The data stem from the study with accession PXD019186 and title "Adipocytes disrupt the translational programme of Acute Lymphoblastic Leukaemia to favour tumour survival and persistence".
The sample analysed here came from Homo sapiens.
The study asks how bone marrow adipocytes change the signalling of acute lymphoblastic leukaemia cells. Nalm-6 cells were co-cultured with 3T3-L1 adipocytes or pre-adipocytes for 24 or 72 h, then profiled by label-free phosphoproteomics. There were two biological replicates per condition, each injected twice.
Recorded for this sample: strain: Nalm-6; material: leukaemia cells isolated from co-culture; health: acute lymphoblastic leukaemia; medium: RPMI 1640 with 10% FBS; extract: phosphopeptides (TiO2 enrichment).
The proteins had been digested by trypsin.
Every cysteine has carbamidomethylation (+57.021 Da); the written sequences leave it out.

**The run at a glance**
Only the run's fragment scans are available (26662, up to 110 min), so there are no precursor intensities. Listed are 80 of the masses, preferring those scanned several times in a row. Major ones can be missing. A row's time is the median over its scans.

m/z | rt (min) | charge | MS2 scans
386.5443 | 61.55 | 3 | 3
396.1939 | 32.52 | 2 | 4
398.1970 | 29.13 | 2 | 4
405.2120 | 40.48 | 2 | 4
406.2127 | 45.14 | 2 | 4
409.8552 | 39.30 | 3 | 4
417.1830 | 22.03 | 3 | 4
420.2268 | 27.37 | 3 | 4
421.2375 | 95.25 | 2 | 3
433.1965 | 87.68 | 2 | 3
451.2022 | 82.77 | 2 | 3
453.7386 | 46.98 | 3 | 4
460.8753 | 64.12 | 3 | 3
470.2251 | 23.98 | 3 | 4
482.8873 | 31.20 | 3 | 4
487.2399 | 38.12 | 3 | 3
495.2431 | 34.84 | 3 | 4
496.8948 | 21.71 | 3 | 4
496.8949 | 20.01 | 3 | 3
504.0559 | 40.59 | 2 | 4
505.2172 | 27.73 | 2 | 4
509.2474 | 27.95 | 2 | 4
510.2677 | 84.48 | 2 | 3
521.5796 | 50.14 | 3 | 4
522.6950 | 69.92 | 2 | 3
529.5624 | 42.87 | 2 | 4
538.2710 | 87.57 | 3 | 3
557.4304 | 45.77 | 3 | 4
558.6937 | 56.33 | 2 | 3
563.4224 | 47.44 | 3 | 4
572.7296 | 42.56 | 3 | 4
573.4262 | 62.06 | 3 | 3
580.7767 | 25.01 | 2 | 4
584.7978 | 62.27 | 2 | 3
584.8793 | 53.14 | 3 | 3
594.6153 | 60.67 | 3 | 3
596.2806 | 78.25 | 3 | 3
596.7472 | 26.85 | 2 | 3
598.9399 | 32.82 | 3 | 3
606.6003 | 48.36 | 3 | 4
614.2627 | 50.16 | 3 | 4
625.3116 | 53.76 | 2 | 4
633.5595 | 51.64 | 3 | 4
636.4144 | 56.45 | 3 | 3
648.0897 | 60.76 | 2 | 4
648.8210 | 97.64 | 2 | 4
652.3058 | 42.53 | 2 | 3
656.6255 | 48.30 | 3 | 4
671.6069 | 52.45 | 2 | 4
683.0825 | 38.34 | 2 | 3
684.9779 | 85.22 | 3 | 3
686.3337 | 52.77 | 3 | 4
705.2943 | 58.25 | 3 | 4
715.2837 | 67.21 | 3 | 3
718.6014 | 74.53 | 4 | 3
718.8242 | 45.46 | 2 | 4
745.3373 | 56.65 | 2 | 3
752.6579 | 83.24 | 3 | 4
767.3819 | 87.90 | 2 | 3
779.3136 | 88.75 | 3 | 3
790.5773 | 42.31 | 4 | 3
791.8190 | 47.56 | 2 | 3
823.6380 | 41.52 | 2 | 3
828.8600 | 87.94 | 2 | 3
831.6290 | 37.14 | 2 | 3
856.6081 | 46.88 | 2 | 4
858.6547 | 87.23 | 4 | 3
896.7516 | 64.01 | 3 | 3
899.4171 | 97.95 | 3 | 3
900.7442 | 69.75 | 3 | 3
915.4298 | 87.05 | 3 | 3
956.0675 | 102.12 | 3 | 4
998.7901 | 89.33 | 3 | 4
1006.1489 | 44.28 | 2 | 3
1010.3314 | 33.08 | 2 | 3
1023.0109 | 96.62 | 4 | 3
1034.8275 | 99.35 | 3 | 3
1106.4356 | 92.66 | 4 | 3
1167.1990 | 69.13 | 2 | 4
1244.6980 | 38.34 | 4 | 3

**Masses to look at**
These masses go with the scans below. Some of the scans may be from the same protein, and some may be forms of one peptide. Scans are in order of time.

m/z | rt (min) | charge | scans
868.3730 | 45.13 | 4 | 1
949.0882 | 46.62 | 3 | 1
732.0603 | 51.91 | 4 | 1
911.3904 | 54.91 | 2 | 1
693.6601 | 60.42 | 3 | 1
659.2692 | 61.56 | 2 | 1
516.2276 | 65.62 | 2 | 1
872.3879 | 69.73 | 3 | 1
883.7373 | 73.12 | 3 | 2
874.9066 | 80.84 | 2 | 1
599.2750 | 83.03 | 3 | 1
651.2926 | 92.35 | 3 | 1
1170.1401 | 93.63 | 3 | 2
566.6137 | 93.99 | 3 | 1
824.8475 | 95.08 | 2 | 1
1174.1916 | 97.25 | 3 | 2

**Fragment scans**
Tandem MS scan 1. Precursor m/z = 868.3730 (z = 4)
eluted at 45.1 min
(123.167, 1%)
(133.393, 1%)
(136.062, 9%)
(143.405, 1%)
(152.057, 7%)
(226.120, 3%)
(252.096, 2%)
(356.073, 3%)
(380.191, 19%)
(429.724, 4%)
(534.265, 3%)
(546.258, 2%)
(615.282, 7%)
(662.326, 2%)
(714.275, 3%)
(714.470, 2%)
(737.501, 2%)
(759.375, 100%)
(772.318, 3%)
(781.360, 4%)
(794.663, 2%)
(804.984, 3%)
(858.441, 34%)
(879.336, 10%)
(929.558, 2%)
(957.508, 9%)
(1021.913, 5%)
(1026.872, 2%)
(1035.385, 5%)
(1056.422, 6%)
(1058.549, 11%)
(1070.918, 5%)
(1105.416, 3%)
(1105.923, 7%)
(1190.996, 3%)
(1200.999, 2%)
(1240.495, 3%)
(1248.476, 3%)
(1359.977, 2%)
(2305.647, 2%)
Assignments: {"226.120": "PQ internal", "380.191": "y7++", "429.724": "y8++", "534.265": "y5", "546.258": "b5", "615.282": "b6-H3PO4", "662.326": "y6", "714.275": "b20+++", "759.375": "y7", "804.984": "b23+++", "858.441": "y8", "879.336": "b8-H3PO4", "957.508": "y9", "1021.913": "b20-H3PO4++", "1026.872": "b19-NH3++", "1035.385": "b19++", "1058.549": "y10", "1070.918": "b20++", "1105.416": "b21-H2O++", "1105.923": "b21-NH3++", "1248.476": "b24-H2O++"}
Peptide call: SSSQRS(ph)PS(ph)PGPNHTSNSSNASNATVVPQNSSAR (0.60); or SSSQRS(ph)PSPGPNHTS(ph)NSSNASNATVVPQNSSAR (0.05); or SSSQRS(ph)PSPGPNHTSNS(ph)SNASNATVVPQNSSAR (0.05)

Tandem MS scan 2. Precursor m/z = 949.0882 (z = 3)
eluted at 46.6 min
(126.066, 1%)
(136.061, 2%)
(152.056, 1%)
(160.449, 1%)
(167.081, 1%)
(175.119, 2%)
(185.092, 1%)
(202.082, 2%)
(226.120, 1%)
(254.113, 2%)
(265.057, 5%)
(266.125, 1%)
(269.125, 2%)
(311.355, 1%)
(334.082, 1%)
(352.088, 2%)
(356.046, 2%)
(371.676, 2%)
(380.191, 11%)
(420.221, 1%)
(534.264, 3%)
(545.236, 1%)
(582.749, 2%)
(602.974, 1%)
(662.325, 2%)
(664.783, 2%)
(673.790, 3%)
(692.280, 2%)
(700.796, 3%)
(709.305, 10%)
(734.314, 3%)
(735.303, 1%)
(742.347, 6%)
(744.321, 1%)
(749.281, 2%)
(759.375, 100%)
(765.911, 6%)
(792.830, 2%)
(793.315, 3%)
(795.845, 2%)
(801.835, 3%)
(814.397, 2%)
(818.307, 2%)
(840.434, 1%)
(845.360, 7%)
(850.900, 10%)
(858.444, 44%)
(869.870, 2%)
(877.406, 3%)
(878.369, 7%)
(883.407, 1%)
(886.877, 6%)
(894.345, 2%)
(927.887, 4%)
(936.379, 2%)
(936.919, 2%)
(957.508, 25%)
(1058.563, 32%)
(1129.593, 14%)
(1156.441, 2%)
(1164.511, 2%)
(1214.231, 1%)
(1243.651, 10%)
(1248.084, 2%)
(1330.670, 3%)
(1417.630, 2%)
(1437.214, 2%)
Assignments: {"167.081": "b2-H3PO4", "175.119": "y1", "185.092": "PS internal", "202.082": "SN internal", "226.120": "PQ internal", "254.113": "b3-H3PO4", "265.057": "b2", "269.125": "GPN internal", "334.082": "b3-H2O", "352.088": "b3", "371.676": "y7-NH3++", "380.191": "y7++", "420.221": "y4", "534.264": "y5", "662.325": "y6", "673.790": "b14-H3PO4++", "709.305": "b15-H3PO4++", "742.347": "y7-NH3", "749.281": "b15-H2O++", "759.375": "y7", "840.434": "y8-H2O", "845.360": "b18-H3PO4++", "858.444": "y8", "894.345": "b18++", "957.508": "y9", "1058.563": "y10", "1129.593": "y11", "1156.441": "b11", "1243.651": "y12", "1330.670": "y13", "1417.630": "b15-H3PO4"}
Peptide call: S(ph)PSPGPNHTSNSSNASNATVVPQNSSAR (0.60); or SPS(ph)PGPNHTSNSSNASNATVVPQNSSAR (0.40)

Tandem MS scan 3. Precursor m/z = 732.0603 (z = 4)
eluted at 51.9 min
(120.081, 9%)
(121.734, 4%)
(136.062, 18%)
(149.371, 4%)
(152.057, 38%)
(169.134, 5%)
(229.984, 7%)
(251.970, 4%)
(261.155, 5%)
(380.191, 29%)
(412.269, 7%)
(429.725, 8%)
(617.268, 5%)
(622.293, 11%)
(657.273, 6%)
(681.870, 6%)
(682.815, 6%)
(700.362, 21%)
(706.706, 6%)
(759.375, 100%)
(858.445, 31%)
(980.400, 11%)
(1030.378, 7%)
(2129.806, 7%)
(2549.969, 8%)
Assignments: none made
Peptide call: no confident match

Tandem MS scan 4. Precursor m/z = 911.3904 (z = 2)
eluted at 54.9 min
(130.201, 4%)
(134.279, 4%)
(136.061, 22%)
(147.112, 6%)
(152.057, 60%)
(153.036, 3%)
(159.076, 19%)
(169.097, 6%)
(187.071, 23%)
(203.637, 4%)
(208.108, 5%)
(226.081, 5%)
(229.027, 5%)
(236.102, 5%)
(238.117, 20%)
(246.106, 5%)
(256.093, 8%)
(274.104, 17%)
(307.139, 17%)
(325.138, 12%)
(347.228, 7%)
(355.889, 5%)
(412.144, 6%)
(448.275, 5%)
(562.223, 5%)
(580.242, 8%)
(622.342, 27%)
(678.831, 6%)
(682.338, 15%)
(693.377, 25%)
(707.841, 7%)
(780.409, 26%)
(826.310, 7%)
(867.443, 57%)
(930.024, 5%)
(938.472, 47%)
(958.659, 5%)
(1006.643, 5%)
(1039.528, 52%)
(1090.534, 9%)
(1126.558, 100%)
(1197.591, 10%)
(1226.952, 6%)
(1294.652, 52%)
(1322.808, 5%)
Assignments: {"147.112": "y1", "159.076": "a2", "169.097": "PA internal", "187.071": "b2", "246.106": "a3", "256.093": "b3-H2O", "274.104": "b3", "347.228": "y3", "448.275": "y4", "622.342": "y6", "682.338": "y15-H3PO4++", "693.377": "y7", "780.409": "y8", "867.443": "y9", "938.472": "y10", "1039.528": "y11", "1126.558": "y12", "1197.591": "y13", "1294.652": "y14"}
Peptide call: DASSS(ph)PASTASSASSTSLK (0.98)

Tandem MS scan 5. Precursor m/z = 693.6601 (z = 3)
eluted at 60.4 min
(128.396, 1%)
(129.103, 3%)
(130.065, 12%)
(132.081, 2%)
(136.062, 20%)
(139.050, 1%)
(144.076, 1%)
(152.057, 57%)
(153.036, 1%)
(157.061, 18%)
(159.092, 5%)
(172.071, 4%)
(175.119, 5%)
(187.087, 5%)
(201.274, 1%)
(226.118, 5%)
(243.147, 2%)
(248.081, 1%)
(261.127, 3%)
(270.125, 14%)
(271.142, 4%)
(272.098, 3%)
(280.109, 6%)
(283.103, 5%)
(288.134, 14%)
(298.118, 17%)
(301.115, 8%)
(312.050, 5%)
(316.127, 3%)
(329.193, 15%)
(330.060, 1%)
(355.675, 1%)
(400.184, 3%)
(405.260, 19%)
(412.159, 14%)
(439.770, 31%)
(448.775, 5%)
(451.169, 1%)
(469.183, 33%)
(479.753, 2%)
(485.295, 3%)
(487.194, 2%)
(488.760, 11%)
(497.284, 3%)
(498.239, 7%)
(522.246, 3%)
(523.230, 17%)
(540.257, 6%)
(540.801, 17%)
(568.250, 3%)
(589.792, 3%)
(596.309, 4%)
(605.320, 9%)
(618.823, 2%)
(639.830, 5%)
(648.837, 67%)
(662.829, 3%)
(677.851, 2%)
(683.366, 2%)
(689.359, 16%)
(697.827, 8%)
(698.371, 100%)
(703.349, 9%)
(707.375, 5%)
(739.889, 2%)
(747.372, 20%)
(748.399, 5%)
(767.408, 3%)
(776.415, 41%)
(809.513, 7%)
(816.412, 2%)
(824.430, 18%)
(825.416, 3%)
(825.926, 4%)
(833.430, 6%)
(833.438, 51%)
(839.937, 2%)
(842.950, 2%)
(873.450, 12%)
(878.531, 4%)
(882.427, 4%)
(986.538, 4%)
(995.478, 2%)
Assignments: {"144.076": "NG-CO internal", "159.092": "imm(W)", "172.071": "NG internal", "175.119": "y1", "243.147": "y4++", "271.142": "NGV internal", "288.134": "a2", "298.118": "b2-H2O", "316.127": "b2", "329.193": "y3", "405.260": "y7++", "412.159": "b3-H2O", "439.770": "y8-H3PO4++", "469.183": "b4-H2O", "479.753": "y8-H2O++", "485.295": "y4", "487.194": "b4", "488.760": "y8++", "497.284": "y9-H3PO4++", "540.801": "y10-H3PO4++", "568.250": "b5-H2O", "589.792": "y10++", "605.320": "y11-H3PO4++", "648.837": "y12-H3PO4++", "697.827": "y12++", "698.371": "y13-H3PO4++", "776.415": "y15-H3PO4++", "809.513": "y7", "816.412": "y15-H2O++", "825.416": "y15++", "833.438": "y16-H3PO4++", "878.531": "y8-H3PO4", "882.427": "y16++"}
Peptide call: EWNGVVSESDS(ph)PVKRPGR (0.99)

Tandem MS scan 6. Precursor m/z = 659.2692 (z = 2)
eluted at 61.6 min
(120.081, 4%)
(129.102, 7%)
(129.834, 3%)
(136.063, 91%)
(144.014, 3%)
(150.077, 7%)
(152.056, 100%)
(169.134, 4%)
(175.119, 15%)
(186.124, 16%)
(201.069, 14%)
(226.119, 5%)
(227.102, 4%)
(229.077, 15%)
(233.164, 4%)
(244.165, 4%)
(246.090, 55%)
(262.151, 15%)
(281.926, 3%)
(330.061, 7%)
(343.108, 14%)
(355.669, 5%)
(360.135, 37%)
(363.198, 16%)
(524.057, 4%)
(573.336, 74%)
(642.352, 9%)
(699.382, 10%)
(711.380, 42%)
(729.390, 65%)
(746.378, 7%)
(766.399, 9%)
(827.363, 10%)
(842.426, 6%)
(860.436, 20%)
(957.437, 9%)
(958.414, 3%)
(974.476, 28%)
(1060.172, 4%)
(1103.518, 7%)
Assignments: {"175.119": "y1", "246.090": "b2", "262.151": "y2", "343.108": "b3-NH3", "360.135": "b3", "363.198": "y3", "573.336": "y5", "642.352": "y6-H3PO4", "729.390": "y7-H3PO4", "827.363": "y7", "860.436": "y8-H3PO4", "958.414": "y8", "974.476": "y9-H3PO4"}
Peptide call: MNNMSS(ph)PLTSR (0.95)

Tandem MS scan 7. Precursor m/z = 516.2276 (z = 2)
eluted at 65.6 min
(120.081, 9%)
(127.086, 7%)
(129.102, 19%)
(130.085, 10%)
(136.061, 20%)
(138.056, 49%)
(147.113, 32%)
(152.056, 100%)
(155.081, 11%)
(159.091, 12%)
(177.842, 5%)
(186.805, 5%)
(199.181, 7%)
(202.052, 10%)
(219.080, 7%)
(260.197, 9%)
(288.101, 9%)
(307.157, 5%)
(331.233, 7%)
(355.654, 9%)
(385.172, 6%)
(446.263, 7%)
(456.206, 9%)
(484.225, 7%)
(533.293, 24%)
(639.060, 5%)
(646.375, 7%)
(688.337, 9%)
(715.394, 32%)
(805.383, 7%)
Assignments: {"129.102": "y1-H2O", "130.085": "y1-NH3", "147.113": "y1", "155.081": "b2-CH4SO", "219.080": "b2", "260.197": "y2", "288.101": "b3-H3PO4", "331.233": "y3", "446.263": "y4", "484.225": "p-CH4SO++", "533.293": "y5", "646.375": "y6", "715.394": "y7-H3PO4"}
Peptide call: AM(ox)S(ph)LSDALK (0.99)

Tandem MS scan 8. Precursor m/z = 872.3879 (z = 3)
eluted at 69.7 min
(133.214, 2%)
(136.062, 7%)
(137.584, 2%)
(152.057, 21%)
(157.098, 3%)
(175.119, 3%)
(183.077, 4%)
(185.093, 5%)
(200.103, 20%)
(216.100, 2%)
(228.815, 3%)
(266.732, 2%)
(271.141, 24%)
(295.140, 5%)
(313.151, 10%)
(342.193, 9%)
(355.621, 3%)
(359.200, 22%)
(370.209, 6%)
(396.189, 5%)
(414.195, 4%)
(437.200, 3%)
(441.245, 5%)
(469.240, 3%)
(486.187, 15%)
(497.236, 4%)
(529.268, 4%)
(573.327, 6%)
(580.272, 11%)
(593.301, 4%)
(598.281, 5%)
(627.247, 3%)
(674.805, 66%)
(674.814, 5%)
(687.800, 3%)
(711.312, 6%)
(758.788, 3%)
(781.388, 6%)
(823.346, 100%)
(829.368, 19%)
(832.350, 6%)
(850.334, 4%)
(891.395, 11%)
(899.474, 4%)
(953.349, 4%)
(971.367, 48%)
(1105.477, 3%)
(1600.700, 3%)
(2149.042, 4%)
Assignments: {"175.119": "y1", "183.077": "b2-NH3", "200.103": "b2", "271.141": "b3", "295.140": "PSQ-H2O internal", "313.151": "PSQ internal", "359.200": "y3", "370.209": "b4", "414.195": "PSQT internal", "437.200": "y8-H3PO4++", "441.245": "b5", "486.187": "y8++", "497.236": "PSPSQ internal", "529.268": "y5-H3PO4", "598.281": "PSPSQT internal", "627.247": "y5", "850.334": "y15++", "953.349": "y8-H2O", "971.367": "y8", "1105.477": "y10-H3PO4"}
Peptide call: AQAVASTSTVPSPSQTMPSCTS(ph)PSR (0.80); or AQAVASTSTVPSPSQTMPSCT(ph)SPSR (0.10)

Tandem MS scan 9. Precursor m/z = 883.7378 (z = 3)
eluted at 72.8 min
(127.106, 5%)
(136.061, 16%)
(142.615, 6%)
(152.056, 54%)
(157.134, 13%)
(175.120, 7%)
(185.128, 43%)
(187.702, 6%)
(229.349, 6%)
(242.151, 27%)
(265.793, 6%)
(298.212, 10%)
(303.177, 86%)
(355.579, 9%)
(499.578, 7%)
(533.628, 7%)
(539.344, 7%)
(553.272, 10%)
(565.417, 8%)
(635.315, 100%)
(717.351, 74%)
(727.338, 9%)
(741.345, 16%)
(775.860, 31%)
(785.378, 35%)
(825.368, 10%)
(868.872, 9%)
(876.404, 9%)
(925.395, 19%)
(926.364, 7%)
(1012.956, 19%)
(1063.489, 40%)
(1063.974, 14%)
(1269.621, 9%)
Assignments: {"157.134": "a2", "175.120": "y1", "185.128": "b2", "242.151": "IQ internal", "298.212": "b3", "303.177": "y2", "553.272": "PPRSD internal", "635.315": "y11++", "717.351": "y6", "727.338": "y13-H3PO4++", "775.860": "y14-H3PO4++", "876.404": "y16-H3PO4++", "925.395": "y16++", "1012.956": "y18-H3PO4++", "1063.489": "y19-H3PO4++", "1269.621": "y11"}
Peptide call: ALIQTCLNSPDS(ph)PPRSDPTTDQR (0.98)

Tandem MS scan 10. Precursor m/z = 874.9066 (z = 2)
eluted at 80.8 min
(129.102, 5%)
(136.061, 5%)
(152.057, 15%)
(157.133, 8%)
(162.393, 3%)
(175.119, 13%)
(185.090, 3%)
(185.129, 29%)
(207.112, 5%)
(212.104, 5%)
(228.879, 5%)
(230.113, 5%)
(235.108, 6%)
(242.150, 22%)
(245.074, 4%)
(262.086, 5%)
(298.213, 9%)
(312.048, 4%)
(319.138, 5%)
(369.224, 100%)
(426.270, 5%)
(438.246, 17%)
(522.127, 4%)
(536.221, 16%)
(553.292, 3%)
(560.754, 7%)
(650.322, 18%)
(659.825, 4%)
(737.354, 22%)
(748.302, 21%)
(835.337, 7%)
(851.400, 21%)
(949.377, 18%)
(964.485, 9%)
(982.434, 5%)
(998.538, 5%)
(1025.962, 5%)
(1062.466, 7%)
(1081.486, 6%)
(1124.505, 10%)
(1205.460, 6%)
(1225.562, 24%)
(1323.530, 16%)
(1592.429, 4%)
Against scan 9, the neutral mass is about 900.39 Da lighter. Recurring here: scan 9's b2, b3 and y1. Moved by the same mass: that scan's y11 to 369.224 (y3 here).
Assignments: {"157.133": "a2", "175.119": "y1", "185.090": "SP internal", "185.129": "b2", "212.104": "QT-H2O internal", "230.113": "QT internal", "242.150": "IQ internal", "262.086": "TC internal", "298.213": "b3", "369.224": "y3", "426.270": "b4", "438.246": "y4-H3PO4", "536.221": "y4", "650.322": "y6-H3PO4", "737.354": "y7-H3PO4", "748.302": "y6", "835.337": "y7", "851.400": "y8-H3PO4", "949.377": "y8", "964.485": "y9-H3PO4", "1062.466": "y9", "1124.505": "y10-H3PO4", "1205.460": "y10-NH3", "1225.562": "y11-H3PO4", "1323.530": "y11"}
Peptide call: ALIQTCLNSPDS(ph)PPR (0.99)

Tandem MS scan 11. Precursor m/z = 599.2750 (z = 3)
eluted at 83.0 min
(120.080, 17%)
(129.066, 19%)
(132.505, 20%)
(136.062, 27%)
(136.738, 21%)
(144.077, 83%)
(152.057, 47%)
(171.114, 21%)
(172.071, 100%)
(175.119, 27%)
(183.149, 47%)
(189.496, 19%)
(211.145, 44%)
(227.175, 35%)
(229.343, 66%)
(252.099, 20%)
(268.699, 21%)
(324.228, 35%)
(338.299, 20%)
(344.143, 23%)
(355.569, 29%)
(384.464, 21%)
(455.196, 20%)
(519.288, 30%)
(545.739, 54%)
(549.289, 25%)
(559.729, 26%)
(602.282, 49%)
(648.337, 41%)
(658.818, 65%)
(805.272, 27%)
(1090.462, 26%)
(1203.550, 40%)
Assignments: none made
Peptide call: unknown

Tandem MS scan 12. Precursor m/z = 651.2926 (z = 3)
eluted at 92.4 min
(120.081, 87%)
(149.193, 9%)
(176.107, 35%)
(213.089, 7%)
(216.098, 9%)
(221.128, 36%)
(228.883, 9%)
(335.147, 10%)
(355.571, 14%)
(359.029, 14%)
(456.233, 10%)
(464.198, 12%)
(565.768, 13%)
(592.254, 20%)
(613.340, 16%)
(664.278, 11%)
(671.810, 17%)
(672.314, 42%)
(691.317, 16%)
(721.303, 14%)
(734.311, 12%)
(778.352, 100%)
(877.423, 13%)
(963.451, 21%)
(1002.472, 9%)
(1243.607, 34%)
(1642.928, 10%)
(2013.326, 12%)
Assignments: {"120.081": "imm(F)", "216.098": "SGA internal", "221.128": "a2", "335.147": "y2", "464.198": "y3", "565.768": "y10-H3PO4++", "592.254": "y4", "691.317": "y5", "778.352": "y6", "877.423": "y7", "1243.607": "y11-H3PO4"}
Peptide call: FTSGAFLS(ph)PSVSVQECR (0.85); or FTSGAFLSPS(ph)VSVQECR (0.10)

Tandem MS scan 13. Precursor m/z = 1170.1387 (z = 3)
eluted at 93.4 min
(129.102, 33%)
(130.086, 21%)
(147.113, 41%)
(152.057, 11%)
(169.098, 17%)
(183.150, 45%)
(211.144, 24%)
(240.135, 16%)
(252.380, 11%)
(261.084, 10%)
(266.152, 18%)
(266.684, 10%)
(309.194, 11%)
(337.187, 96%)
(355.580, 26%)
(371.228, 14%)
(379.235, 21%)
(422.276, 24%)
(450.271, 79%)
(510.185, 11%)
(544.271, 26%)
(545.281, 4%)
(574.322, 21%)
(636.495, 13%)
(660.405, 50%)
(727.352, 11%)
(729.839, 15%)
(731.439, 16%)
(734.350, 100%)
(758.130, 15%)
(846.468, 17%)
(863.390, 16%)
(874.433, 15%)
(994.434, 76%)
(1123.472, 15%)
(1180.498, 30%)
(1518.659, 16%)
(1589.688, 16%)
Assignments: {"129.102": "y1-H2O", "130.086": "y1-NH3", "147.113": "y1", "169.098": "PA internal", "183.150": "a2", "211.144": "b2", "240.135": "PAA internal", "266.152": "PPA internal", "337.187": "PPAA internal", "371.228": "y3-H2O", "379.235": "b4", "422.276": "a5", "450.271": "b5", "574.322": "y5", "660.405": "b7", "731.439": "b8", "734.350": "y6", "846.468": "b9", "863.390": "y7", "994.434": "y8", "1123.472": "y9", "1180.498": "y10"}
Peptide call: LPPAAPIADSENNNSTMAS(ph)AS(ph)EGEMECGQELK (0.35); or LPPAAPIADSENNNS(ph)TMASAS(ph)EGEMECGQELK (0.15); or LPPAAPIADSENNNST(ph)MASAS(ph)EGEMECGQELK (0.10); or LPPAAPIADSENNNS(ph)TMAS(ph)ASEGEMECGQELK (0.10)

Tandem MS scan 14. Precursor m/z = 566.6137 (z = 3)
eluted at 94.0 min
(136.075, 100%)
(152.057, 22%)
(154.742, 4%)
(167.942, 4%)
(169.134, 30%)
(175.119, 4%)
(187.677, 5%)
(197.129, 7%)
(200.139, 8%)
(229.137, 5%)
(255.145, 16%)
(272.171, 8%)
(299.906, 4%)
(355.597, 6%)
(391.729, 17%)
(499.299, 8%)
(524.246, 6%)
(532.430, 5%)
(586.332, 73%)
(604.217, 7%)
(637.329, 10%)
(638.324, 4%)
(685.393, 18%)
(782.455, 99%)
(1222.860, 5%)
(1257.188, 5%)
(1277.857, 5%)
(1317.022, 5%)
Assignments: {"136.075": "imm(Y)", "169.134": "PV-CO internal", "175.119": "y1", "197.129": "PV internal", "200.139": "a2", "255.145": "y2-NH3", "272.171": "y2", "391.729": "y7++", "499.299": "y4", "586.332": "y5", "685.393": "y6", "782.455": "y7"}
Peptide call: NLS(ph)GSTLYPVSNIPR (0.30); or NLSGST(ph)LYPVSNIPR (0.25); or NLSGS(ph)TLYPVSNIPR (0.25); or NLSGSTLY(ph)PVSNIPR (0.10)

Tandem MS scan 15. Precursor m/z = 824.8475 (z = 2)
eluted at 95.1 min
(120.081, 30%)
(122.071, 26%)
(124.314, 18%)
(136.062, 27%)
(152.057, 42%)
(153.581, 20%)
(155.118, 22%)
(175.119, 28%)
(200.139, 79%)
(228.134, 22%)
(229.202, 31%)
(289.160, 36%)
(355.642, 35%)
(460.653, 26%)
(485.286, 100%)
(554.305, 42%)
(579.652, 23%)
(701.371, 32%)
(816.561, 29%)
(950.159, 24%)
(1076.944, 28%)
Assignments: {"120.081": "imm(F)", "175.119": "y1", "200.139": "a2", "228.134": "b2", "289.160": "y2", "485.286": "y4", "554.305": "y5-H3PO4", "701.371": "y6-H3PO4"}
Peptide call: NLNNS(ph)NLFS(ph)PVNR (0.99)

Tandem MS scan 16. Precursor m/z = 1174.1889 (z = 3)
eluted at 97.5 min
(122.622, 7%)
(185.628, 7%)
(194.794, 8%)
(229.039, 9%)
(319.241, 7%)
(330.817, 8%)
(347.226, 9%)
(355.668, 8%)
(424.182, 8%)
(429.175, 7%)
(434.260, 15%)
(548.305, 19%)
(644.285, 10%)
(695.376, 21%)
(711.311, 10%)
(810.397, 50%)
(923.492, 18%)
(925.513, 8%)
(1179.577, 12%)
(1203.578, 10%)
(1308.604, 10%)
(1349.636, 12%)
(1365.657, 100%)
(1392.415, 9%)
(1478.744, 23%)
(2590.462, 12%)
Assignments: {"347.226": "y3", "429.175": "b5-H2O", "434.260": "y4", "548.305": "y5", "695.376": "y6", "810.397": "y7", "923.492": "y8", "1365.657": "y12", "1478.744": "y13"}
Peptide call: SNSTGQINFS(ph)PGDNQAQSEIGEQQLDFNSTVK (0.50); or SNS(ph)TGQINFSPGDNQAQSEIGEQQLDFNSTVK (0.15); or S(ph)NSTGQINFSPGDNQAQSEIGEQQLDFNSTVK (0.10); or SNST(ph)GQINFSPGDNQAQSEIGEQQLDFNSTVK (0.05)

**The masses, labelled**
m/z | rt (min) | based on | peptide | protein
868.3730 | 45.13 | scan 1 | SSSQRS(ph)PS(ph)PGPNHTSNSSNASNATVVPQNSSAR (uncertain) | WAC, if the peptide is right
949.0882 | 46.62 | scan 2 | S(ph)PSPGPNHTSNSSNASNATVVPQNSSAR (site uncertain) | WAC
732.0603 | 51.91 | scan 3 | unassigned | -
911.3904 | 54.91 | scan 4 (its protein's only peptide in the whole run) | DASSS(ph)PASTASSASSTSLK | TLE1 (rests on one peptide)
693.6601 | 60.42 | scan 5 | EWNGVVSESDS(ph)PVKRPGR | LIG1
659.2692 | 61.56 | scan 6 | MNNMSS(ph)PLTSR | DENND4A
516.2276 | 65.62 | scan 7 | AM(ox)S(ph)LSDALK | PLIN1
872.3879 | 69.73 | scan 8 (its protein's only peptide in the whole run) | AQAVASTSTVPSPSQTMPSCTS(ph)PSR (site uncertain) | ZFAND2B (rests on one peptide)
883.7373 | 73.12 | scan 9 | ALIQTCLNSPDS(ph)PPRSDPTTDQR | SRF
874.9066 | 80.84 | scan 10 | ALIQTCLNSPDS(ph)PPR | SRF
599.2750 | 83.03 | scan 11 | unassigned | -
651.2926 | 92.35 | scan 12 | FTSGAFLS(ph)PSVSVQECR (site uncertain) | NUP98
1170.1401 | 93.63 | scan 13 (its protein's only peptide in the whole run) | LPPAAPIADSENNNSTMAS(ph)AS(ph)EGEMECGQELK (only a guess) | RNF213, if the peptide is right (rests on one peptide)
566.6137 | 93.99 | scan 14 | NLS(ph)GSTLYPVSNIPR (site uncertain) | RFX7
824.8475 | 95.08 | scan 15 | NLNNS(ph)NLFS(ph)PVNR | NUP98
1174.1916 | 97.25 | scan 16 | SNSTGQINFS(ph)PGDNQAQSEIGEQQLDFNSTVK (site uncertain) | RFX7

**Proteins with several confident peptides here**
- Scans 9 and 10: 2 peptides of Serum response factor (SRF, P11831). These scans cover residues 213-235 of its 508 residues.
- Scans 12 and 15: 2 peptides of Nuclear pore complex protein Nup98-Nup96 (NUP98, P52948). These scans cover residues 604-616 and 1053-1069 of its 1817 residues.
- Scans 14 and 16: 2 peptides of DNA-binding protein RFX7 (RFX7, Q2KHR2). These scans cover residues 1176-1190 and 1320-1351 of its 1460 residues.